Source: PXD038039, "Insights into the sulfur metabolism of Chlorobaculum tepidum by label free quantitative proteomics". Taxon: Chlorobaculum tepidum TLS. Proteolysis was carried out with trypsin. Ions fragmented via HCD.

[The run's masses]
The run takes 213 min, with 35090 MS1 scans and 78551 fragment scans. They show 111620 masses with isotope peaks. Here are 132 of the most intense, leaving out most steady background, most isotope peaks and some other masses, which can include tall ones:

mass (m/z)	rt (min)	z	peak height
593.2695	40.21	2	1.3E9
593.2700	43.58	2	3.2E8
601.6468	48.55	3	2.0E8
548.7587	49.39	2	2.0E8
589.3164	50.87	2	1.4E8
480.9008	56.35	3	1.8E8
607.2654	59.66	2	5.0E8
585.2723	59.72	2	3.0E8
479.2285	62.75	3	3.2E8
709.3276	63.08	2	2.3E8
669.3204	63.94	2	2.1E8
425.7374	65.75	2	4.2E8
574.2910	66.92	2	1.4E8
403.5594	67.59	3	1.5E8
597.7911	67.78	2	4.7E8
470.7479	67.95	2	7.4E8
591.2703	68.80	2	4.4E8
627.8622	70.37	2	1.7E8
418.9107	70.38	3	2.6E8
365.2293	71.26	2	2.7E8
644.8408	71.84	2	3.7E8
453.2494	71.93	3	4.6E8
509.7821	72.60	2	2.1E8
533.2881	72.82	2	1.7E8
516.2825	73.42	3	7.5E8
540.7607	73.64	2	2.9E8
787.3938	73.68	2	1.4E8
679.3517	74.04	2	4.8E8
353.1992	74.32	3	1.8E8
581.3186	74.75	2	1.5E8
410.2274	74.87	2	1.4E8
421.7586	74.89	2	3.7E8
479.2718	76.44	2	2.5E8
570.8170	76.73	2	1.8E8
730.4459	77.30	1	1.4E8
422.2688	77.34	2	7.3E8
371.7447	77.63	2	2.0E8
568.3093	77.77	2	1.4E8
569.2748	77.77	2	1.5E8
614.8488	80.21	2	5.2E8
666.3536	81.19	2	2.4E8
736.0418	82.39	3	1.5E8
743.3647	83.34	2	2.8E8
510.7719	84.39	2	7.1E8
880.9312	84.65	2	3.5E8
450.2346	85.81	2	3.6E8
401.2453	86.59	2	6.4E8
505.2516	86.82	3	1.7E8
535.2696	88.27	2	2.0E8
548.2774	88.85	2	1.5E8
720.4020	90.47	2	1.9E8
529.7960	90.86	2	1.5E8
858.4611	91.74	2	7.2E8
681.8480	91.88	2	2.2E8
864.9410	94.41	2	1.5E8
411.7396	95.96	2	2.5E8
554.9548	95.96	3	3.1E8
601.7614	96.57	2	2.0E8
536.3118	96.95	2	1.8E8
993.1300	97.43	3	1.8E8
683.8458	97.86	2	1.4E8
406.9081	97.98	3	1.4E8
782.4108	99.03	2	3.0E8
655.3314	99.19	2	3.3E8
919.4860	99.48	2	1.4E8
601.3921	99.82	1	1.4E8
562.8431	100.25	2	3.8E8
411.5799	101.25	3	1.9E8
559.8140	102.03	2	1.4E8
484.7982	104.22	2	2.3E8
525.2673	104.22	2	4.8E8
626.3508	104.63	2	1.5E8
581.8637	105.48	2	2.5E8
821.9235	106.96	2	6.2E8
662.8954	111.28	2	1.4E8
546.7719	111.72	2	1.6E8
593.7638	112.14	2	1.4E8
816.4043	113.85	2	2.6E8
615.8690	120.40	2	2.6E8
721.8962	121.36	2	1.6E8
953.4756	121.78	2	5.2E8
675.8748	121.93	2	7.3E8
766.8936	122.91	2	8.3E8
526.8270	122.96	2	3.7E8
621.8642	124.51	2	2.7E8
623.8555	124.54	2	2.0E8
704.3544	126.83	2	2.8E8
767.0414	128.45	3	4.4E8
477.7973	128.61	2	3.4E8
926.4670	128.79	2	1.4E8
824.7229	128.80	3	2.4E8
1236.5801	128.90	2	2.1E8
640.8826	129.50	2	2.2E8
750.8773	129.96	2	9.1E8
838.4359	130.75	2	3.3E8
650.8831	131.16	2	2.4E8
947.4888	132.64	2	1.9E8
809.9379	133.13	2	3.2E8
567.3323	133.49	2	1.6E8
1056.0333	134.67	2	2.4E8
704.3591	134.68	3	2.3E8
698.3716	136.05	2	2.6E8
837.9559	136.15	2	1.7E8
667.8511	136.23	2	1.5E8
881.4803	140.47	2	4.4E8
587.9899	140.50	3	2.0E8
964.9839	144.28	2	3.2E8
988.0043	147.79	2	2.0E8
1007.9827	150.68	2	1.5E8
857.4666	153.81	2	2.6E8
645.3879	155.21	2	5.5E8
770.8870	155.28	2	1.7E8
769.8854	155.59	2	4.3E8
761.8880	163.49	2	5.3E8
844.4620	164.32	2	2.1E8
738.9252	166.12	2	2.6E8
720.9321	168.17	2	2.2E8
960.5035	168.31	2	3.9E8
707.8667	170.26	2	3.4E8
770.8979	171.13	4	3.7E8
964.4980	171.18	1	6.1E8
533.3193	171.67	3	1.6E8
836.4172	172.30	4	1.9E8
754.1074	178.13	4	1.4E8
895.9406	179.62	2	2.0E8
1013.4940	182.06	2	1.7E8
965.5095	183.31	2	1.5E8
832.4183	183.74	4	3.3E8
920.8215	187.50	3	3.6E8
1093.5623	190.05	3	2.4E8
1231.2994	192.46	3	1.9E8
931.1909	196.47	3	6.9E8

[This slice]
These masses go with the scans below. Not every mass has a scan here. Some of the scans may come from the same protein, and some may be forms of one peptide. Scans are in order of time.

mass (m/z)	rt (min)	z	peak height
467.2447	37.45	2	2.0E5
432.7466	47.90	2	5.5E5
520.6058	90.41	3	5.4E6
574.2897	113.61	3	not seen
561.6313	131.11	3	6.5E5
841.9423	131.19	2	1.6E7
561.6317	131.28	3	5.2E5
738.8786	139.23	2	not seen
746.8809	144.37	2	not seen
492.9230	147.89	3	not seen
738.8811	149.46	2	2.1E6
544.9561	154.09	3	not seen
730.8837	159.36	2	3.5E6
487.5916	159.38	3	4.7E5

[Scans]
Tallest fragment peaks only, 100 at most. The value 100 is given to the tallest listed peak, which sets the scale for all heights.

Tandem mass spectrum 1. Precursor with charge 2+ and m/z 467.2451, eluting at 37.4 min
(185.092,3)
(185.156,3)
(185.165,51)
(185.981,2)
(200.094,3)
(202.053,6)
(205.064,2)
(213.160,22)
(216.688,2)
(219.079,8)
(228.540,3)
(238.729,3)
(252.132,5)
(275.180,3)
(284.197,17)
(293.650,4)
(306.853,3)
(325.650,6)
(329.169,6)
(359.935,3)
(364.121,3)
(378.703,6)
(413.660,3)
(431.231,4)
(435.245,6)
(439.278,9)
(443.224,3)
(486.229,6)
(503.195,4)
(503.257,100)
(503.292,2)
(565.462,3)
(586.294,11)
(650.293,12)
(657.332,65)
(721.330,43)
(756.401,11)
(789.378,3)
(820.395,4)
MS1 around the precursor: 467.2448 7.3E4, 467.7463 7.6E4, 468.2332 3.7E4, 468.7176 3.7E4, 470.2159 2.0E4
Possible peptides:
  IVAM(+15.99)PSSGR: 99%
From: Ferrous iron transport protein A (feoA-1, Q8KBP2)
Peaks accounted for: 503.257 [y5] | 252.132 [y5^2+] | 650.293 [y6] | 325.650 [y6^2+] | 721.330 [y7] | 820.395 [y8] | 213.160 [b2] | 284.197 [b3] | 431.231 [b4] | 486.229 [y5-NH3] | 586.294 [y6-CH4SO] | 293.650 [y6-CH4SO^2+] | 657.332 [y7-CH4SO] | 756.401 [y8-CH4SO] | 185.165 [a2] | 435.245 [prec-CH4SO^2+] | 185.092 [PS internal] | 219.079 [AM(+15.99) internal]

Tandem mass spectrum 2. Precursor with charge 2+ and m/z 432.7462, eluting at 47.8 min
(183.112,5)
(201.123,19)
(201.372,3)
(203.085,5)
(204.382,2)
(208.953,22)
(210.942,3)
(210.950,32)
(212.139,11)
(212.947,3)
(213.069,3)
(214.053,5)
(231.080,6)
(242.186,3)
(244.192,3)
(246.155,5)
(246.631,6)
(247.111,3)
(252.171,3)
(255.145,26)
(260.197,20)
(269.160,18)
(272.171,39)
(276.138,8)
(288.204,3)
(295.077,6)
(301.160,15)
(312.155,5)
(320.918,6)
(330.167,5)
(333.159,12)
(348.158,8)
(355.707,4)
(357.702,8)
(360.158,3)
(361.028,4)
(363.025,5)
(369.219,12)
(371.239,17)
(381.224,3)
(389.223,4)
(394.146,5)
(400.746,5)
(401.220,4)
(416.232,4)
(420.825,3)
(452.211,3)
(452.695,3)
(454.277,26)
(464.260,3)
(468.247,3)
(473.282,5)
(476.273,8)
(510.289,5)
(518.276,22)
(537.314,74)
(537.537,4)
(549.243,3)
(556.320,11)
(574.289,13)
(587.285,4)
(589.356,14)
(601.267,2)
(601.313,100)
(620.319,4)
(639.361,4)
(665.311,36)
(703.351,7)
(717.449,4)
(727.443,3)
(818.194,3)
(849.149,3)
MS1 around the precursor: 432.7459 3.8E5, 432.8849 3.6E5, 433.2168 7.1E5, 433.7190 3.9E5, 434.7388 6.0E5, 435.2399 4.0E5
Possible peptides:
  M(+15.99)KLSELK: 90%
From: Ferrous iron transport protein A (feoA-1, Q8KBP2)
Peaks accounted for: 260.197 [y2] | 476.273 [y4] | 589.356 [y5] | 717.449 [y6] | 276.138 [b2] | 389.223 [b3] | 242.186 [y2-H2O] | 212.139 [b2-CH4SO] | 587.285 [b5-H2O] | 400.746 [prec-CH4SO^2+]
Likely interfering peptide: SIM(+15.99)M(+15.99)VPR, charge 2, m/z 433.22; its peaks: 201.123 [b2] | 272.171 [y2] | 348.158 [b3] | 371.239 [y3] | 518.276 [y4] | 665.311 [y5]

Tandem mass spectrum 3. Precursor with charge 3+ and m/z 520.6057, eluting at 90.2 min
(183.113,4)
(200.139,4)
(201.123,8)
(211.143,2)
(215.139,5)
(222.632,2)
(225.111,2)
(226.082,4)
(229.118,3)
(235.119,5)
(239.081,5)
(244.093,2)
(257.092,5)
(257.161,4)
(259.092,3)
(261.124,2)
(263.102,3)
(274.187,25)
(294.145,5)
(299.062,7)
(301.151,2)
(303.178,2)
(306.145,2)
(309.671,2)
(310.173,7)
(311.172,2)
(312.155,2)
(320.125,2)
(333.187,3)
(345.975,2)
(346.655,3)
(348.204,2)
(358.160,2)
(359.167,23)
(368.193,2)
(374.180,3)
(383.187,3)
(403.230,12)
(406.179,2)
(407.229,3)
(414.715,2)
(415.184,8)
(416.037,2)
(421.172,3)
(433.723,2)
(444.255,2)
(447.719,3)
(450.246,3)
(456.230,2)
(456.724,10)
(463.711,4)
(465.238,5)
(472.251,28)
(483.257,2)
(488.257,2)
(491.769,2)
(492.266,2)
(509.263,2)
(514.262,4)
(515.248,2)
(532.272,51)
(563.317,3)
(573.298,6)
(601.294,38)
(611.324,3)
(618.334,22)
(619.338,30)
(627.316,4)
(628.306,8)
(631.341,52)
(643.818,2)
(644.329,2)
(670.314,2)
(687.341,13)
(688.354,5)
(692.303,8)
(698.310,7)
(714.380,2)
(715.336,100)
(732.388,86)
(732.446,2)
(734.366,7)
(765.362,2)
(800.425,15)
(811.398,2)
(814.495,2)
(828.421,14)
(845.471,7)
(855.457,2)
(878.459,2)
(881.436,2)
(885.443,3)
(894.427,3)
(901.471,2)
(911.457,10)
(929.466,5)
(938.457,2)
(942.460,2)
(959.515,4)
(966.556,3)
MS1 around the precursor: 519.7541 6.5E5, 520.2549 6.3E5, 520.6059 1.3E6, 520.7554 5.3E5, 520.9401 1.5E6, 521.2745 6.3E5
Possible peptides:
  RSDIENITVEEVR: 99%
From: Ferrous iron transport protein A (feoA-1, Q8KBP2)
Peaks accounted for: 274.187 [y2] | 403.230 [y3] | 532.272 [y4] | 631.341 [y5] | 732.388 [y6] | 845.471 [y7] | 959.515 [y8] | 359.167 [b3] | 472.251 [b4] | 601.294 [b5] | 301.151 [b5^2+] | 715.336 [b6] | 828.421 [b7] | 414.715 [b7^2+] | 929.466 [b8] | 465.238 [b8^2+] | 643.818 [b11^2+] | 257.161 [y2-NH3] | 514.262 [y4-H2O] | 515.248 [y4-NH3] | 714.380 [y6-H2O] | 698.310 [b6-NH3] | 811.398 [b7-NH3] | 911.457 [b8-H2O] | 456.230 [b8-H2O^2+] | 456.724 [b8-NH3^2+] | 444.255 [a4] | 573.298 [a5] | 687.341 [a6] | 800.425 [a7] | 901.471 [a8] | 183.113 [TV-H2O internal] | 201.123 [TV internal] | 215.139 [IT internal] | 226.082 [EN-H2O internal] | 229.118 [DI internal] | 244.093 [EN internal] | 259.092 [EE internal] | 358.160 [DIE internal]

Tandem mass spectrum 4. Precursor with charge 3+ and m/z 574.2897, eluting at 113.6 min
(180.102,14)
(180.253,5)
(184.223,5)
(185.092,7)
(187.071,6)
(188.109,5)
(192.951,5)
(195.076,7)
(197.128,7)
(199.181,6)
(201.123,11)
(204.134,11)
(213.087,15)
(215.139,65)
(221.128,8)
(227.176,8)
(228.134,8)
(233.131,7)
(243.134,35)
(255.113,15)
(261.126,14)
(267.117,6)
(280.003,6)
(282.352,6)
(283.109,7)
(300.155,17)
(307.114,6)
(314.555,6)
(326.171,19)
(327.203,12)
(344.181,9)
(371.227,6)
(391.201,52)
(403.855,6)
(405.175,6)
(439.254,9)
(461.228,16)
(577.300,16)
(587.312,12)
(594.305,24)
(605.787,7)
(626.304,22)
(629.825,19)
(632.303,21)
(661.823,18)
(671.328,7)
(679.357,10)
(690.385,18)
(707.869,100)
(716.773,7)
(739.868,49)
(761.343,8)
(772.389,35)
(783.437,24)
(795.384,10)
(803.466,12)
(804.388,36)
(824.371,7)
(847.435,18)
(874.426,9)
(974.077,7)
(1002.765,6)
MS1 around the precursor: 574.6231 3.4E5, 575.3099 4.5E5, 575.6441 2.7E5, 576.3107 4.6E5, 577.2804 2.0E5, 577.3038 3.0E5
Possible peptides:
  IEGVAPLGDPVEM(+15.99)TVR with a sodium ion in place of a proton (+21.982 Da); the site is not settled: 40%
From: Ferrous iron transport protein A (feoA-1, Q8KBP2), if the peptide is right
Peaks accounted for: 847.435 [y7] | 626.304 [y11^2+] | 661.823 [y12^2+] | 739.868 [y14^2+] | 804.388 [y15^2+] | 243.134 [b2] | 300.155 [b3] | 874.426 [b9] | 587.312 [y5-CH4SO] | 783.437 [y7-CH4SO] | 594.305 [y11-CH4SO^2+] | 629.825 [y12-CH4SO^2+] | 707.869 [y14-CH4SO^2+] | 772.389 [y15-CH4SO^2+] | 795.384 [y15-H2O^2+] | 215.139 [a2] | 228.134 [GVA internal] | 326.171 [PVE internal] | 405.175 [PLGD(+21.98) internal]

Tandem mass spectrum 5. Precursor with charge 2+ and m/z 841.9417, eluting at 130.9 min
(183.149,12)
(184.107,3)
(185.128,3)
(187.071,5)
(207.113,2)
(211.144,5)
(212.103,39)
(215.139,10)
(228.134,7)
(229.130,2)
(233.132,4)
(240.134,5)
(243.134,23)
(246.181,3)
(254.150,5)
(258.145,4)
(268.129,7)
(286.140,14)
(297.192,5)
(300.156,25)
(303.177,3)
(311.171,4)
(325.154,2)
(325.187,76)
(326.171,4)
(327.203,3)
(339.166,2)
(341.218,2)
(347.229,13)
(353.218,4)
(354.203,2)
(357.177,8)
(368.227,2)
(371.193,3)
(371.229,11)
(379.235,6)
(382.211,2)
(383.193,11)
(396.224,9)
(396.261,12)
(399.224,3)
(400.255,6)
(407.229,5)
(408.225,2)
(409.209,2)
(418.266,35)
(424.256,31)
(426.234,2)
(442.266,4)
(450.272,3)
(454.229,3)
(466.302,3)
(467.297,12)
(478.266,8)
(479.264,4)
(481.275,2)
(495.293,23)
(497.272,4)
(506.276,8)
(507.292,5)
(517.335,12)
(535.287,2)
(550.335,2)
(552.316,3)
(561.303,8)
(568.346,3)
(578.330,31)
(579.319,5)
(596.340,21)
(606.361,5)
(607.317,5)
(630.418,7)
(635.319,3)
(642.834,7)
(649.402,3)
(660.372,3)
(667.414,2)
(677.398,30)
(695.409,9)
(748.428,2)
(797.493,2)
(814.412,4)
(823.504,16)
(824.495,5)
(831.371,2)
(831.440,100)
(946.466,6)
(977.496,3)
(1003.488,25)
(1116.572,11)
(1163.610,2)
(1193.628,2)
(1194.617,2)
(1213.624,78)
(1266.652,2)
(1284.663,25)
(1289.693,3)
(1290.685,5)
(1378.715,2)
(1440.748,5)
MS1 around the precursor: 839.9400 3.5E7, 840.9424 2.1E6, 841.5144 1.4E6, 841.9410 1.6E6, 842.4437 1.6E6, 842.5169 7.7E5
Possible peptides:
  IEGVAPLGDPVEMTVR: 99%
From: Ferrous iron transport protein A (feoA-1, Q8KBP2)
Peaks accounted for: 506.276 [y4] | 635.319 [y5] | 831.440 [y7] | 946.466 [y8] | 1003.488 [y9] | 1116.572 [y10] | 1213.624 [y11] | 607.317 [y11^2+] | 1284.663 [y12] | 642.834 [y12^2+] | 1440.748 [y14] | 243.134 [b2] | 300.156 [b3] | 399.224 [b4] | 814.412 [y7-NH3] | 1266.652 [y12-H2O] | 215.139 [a2] | 371.229 [a4] | 228.134 [GVA internal] | 268.129 [EGV-H2O internal] | 286.140 [EGV internal] | 325.187 [GVAP internal] | 326.171 [PVE internal] | 357.177 [EGVA internal] | 383.193 [PLGD internal]

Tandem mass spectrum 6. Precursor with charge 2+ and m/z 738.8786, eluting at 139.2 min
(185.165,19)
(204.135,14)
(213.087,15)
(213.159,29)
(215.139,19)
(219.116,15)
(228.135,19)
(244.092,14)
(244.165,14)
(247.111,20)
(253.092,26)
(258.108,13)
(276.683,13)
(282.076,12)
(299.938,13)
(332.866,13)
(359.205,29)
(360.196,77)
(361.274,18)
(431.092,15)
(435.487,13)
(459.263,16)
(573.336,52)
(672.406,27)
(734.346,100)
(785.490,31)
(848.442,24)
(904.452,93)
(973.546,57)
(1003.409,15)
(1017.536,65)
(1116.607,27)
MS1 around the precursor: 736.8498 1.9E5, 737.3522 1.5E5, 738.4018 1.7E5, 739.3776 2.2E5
Possible peptides:
  LNEM(+15.99)GMLVGEIVR: 90%
From: Ferrous iron transport protein A (feoA-1, Q8KBP2)
Peaks accounted for: 573.336 [y5] | 672.406 [y6] | 785.490 [y7] | 973.546 [y9] | 228.135 [b2]

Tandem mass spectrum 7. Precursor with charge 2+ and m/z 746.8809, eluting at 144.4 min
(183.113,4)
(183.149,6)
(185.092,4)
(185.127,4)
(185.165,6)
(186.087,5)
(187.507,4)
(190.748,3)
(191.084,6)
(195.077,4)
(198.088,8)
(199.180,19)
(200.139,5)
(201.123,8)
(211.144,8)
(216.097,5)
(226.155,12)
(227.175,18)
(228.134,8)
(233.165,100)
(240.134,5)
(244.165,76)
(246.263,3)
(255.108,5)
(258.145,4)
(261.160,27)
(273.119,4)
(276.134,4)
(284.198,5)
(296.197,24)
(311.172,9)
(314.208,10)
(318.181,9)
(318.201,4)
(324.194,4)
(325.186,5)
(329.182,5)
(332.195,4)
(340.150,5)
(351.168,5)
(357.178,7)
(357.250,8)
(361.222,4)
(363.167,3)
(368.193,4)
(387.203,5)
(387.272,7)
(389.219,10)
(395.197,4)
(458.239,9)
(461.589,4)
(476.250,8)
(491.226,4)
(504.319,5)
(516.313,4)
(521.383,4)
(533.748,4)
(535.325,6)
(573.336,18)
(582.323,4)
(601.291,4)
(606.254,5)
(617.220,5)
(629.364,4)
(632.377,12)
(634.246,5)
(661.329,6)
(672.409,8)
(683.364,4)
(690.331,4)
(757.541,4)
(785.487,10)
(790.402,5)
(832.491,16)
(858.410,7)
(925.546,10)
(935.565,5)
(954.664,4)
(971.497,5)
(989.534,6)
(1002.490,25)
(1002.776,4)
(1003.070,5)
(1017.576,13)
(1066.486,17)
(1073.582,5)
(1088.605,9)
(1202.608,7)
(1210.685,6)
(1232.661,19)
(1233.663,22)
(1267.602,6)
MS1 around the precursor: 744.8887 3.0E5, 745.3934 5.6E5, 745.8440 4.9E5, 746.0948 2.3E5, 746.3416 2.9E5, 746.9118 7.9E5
Against scan 6, the neutral mass is about 16.00 Da heavier. The peaks in common include scan 6's b2, y5, y6 and y7. Moved by the same mass: that scan's y9 to 989.534.
Possible peptides:
  LNEM(+15.99)GM(+15.99)LVGEIVR: 90%
From: Ferrous iron transport protein A (feoA-1, Q8KBP2)
Peaks accounted for: 387.272 [y3] | 516.313 [y4] | 573.336 [y5] | 672.409 [y6] | 785.487 [y7] | 989.534 [y9] | 690.331 [y12^2+] | 228.134 [b2] | 357.178 [b3] | 925.546 [y9-CH4SO] | 340.150 [b3-NH3] | 200.139 [a2] | 329.182 [a3]
Likely interfering peptide: FIGSAGQSLGAFIPK, charge 2, m/z 746.91; its peaks: 244.165 [y2] | 261.160 [b2] | 318.181 [b3] | 357.250 [y3] | 476.250 [b5] | 504.319 [y4] | 632.377 [y6] | 661.329 [b7] | 832.491 [y8] | 1017.576 [y10] | 1088.605 [y11] | 1232.661 [y13]

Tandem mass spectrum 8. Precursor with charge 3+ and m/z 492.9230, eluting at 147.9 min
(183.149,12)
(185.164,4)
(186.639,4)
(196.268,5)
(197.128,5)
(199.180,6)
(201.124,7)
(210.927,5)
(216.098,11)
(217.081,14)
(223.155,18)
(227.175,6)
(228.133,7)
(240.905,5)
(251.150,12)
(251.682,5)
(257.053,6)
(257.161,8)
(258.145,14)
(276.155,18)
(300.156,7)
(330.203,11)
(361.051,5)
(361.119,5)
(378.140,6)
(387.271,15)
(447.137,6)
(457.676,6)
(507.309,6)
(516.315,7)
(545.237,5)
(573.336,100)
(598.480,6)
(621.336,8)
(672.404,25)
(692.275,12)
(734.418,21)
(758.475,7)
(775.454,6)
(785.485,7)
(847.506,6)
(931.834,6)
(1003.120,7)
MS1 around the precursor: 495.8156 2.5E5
Same neutral mass as scan 6, at another charge, but 9 min later. A modification may sit on another residue here, which would move the fragments between the two sites. Shared peaks include scan 6's b2, y5, y6 and y7.
Possible peptides:
  LNEMGM(+15.99)LVGEIVR: 80%
  LNEM(+15.99)GMLVGEIVR: 15%
From: Ferrous iron transport protein A (feoA-1, Q8KBP2)
Peaks accounted for (best match): 387.271 [y3] | 516.315 [y4] | 573.336 [y5] | 672.404 [y6] | 785.485 [y7] | 228.133 [b2] | 545.237 [b5] | 692.275 [b6] | 257.161 [y2-NH3] | 300.156 [GEI internal]

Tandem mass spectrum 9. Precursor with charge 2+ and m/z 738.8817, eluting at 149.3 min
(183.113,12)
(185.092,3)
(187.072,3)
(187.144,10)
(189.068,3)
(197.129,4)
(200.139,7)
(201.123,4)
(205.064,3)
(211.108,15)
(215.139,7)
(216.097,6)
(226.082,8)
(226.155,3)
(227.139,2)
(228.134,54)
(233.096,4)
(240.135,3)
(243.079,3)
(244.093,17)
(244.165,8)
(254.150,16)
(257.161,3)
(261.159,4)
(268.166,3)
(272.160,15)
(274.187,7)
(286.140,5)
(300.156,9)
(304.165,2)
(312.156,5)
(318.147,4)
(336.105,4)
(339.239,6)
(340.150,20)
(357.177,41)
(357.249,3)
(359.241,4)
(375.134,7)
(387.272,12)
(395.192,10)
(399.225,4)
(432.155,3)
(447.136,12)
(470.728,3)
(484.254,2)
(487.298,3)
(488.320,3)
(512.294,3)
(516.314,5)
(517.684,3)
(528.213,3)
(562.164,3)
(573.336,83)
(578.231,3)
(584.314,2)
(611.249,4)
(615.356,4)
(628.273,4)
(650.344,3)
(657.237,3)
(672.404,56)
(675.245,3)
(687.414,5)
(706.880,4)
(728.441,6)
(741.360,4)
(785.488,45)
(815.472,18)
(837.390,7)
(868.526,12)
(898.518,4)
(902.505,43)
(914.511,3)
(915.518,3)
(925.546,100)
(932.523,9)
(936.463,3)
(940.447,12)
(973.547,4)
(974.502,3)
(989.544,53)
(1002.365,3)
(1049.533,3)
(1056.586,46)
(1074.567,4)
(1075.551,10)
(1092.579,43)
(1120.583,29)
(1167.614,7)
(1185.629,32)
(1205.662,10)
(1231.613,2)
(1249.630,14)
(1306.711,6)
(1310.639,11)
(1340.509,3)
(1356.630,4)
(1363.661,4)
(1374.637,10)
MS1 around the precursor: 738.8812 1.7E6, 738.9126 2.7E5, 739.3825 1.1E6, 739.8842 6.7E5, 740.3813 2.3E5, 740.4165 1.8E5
The same precursor as scan 6, but 10 min later. A modification may sit on another residue here, which would move the fragments between the two sites. Recurring here: scan 6's b2, y5, y6 and y7.
Possible peptides:
  LNEMGM(+15.99)LVGEIVR: 99%
From: Ferrous iron transport protein A (feoA-1, Q8KBP2)
Peaks accounted for: 274.187 [y2] | 387.272 [y3] | 516.314 [y4] | 573.336 [y5] | 672.404 [y6] | 785.488 [y7] | 932.523 [y8] | 989.544 [y9] | 1120.583 [y10] | 1249.630 [y11] | 1363.661 [y12] | 228.134 [b2] | 357.177 [b3] | 257.161 [y2-NH3] | 868.526 [y8-CH4SO] | 914.511 [y8-H2O] | 925.546 [y9-CH4SO] | 1056.586 [y10-CH4SO] | 1185.629 [y11-CH4SO] | 1231.613 [y11-H2O] | 211.108 [b2-NH3] | 340.150 [b3-NH3] | 528.213 [b5-NH3] | 628.273 [b6-CH4SO] | 675.245 [b6-NH3] | 741.360 [b7-CH4SO] | 200.139 [a2] | 706.880 [prec-CH4SO^2+] | 187.072 [GE internal] | 189.068 [MG internal] | 205.064 [GM(+15.99) internal] | 216.097 [NE-CO internal] | 226.082 [NE-H2O internal] | 244.093 [NE internal] | 286.140 [VGE internal] | 300.156 [GEI internal] | 318.147 [GM(+15.99)L internal] | 336.105 [MGM(+15.99) internal] | 375.134 [NEM internal] | 399.225 [LVGE internal] | 432.155 [NEMG internal] | 915.518 [y8-H2O isotope]

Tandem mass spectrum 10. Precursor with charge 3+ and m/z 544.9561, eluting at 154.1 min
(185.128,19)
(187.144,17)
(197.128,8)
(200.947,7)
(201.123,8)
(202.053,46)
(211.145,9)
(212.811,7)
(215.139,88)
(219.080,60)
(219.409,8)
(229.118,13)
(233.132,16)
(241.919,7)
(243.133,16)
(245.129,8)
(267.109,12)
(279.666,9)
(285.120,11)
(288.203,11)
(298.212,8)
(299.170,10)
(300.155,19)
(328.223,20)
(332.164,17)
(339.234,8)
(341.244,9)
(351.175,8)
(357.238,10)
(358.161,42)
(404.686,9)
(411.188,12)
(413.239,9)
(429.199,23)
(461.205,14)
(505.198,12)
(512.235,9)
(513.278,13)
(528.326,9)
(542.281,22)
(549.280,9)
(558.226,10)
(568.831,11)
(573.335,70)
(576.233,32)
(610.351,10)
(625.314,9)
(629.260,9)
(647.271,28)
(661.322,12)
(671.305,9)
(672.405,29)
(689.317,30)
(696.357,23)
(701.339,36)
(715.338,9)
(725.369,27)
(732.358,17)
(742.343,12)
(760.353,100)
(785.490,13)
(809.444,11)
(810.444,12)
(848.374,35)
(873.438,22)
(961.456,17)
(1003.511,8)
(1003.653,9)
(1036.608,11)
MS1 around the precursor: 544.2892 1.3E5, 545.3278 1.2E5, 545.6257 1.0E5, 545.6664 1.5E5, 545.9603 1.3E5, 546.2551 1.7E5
Relative to scan 7, the neutral mass is about 140.10 Da heavier. Shared peaks include scan 7's y5, y6 and y7.
Possible peptides:
  RLNEMGM(+15.99)LVGEIVR: 90%
From: Ferrous iron transport protein A (feoA-1, Q8KBP2)
Peaks accounted for: 573.335 [y5] | 672.405 [y6] | 785.490 [y7] | 625.314 [y11^2+] | 513.278 [b4] | 701.339 [b6] | 351.175 [b6^2+] | 848.374 [b7] | 961.456 [b8]

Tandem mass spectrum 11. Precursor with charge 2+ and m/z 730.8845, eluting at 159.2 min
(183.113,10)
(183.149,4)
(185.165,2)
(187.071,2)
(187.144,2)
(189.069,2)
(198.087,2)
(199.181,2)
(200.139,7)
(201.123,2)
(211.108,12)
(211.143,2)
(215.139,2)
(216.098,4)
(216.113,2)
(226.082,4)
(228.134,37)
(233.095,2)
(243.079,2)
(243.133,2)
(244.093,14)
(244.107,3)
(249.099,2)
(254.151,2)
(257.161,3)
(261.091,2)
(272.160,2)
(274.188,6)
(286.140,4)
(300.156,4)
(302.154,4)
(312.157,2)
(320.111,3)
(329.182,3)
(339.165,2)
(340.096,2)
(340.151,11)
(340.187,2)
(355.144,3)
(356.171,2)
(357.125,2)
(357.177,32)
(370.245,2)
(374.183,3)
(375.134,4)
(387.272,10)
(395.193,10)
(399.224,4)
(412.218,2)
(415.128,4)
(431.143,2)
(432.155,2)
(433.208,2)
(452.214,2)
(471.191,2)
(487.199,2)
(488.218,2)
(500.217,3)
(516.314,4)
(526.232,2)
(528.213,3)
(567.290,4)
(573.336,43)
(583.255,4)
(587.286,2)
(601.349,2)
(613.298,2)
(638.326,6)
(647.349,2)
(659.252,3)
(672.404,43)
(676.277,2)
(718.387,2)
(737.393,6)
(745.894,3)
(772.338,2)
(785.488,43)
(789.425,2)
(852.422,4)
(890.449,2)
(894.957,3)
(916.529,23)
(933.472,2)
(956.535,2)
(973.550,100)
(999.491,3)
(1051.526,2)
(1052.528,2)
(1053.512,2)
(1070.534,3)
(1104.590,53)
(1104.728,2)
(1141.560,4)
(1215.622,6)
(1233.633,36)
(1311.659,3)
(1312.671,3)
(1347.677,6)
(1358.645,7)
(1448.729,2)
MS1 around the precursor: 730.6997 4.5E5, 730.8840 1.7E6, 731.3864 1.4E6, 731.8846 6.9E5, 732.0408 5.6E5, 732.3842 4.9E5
Against scan 6, this peptide measures about 15.99 Da lighter. The peaks in common include scan 6's b2, y5, y6, y7 and y9.
Possible peptides:
  LNEMGMLVGEIVR: 99%
From: Ferrous iron transport protein A (feoA-1, Q8KBP2)
Peaks accounted for: 274.188 [y2] | 387.272 [y3] | 516.314 [y4] | 573.336 [y5] | 672.404 [y6] | 785.488 [y7] | 916.529 [y8] | 973.550 [y9] | 1104.590 [y10] | 1233.633 [y11] | 1347.677 [y12] | 228.134 [b2] | 357.177 [b3] | 488.218 [b4] | 676.277 [b6] | 257.161 [y2-NH3] | 370.245 [y3-NH3] | 1215.622 [y11-H2O] | 211.108 [b2-NH3] | 339.165 [b3-H2O] | 340.151 [b3-NH3] | 471.191 [b4-NH3] | 528.213 [b5-NH3] | 659.252 [b6-NH3] | 772.338 [b7-NH3] | 200.139 [a2] | 329.182 [a3] | 187.071 [GE internal] | 189.069 [MG internal] | 215.139 [EI-CO internal] | 216.098 [NE-CO internal] | 226.082 [NE-H2O internal] | 233.095 [EM-CO internal] | 243.079 [EM-H2O internal] | 243.133 [EI internal] | 244.093 [NE internal] | 261.091 [EM internal] | 286.140 [VGE internal] | 300.156 [GEI internal] | 302.154 [GML internal] | 320.111 [MGM internal] | 357.125 [NEM-H2O internal] | 375.134 [NEM internal] | 399.224 [LVGE internal] | 432.155 [NEMG internal]

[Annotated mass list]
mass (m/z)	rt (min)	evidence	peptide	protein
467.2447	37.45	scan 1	IVAM(+15.99)PSSGR	feoA-1
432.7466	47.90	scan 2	M(+15.99)KLSELK	feoA-1
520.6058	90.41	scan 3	RSDIENITVEEVR	feoA-1
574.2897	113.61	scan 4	IEGVAPLGDPVEM(+15.99)TVR with a sodium ion in place of a proton (+21.982 Da); the site is not settled (only a guess)	feoA-1, if the peptide is right
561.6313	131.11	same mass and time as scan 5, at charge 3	IEGVAPLGDPVEMTVR	feoA-1
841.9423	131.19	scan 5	IEGVAPLGDPVEMTVR	feoA-1
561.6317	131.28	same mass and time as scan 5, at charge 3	IEGVAPLGDPVEMTVR	feoA-1
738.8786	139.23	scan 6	LNEM(+15.99)GMLVGEIVR	feoA-1
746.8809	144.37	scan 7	LNEM(+15.99)GM(+15.99)LVGEIVR	feoA-1
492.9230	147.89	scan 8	LNEMGM(+15.99)LVGEIVR (site uncertain)	feoA-1
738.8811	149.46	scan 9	LNEMGM(+15.99)LVGEIVR	feoA-1
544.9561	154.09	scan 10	RLNEMGM(+15.99)LVGEIVR	feoA-1
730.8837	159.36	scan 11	LNEMGMLVGEIVR	feoA-1
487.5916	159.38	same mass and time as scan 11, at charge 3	LNEMGMLVGEIVR	feoA-1

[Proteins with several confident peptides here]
- Scans 1, 2, 3, 5, 6, 7, 8, 9, 10 and 11: 6 peptides of Ferrous iron transport protein A (feoA-1, Q8KBP2). These scans cover residues 1-7, 14-22, 26-55 and 63-75 of its 75 residues. Scan 4 may belong here too.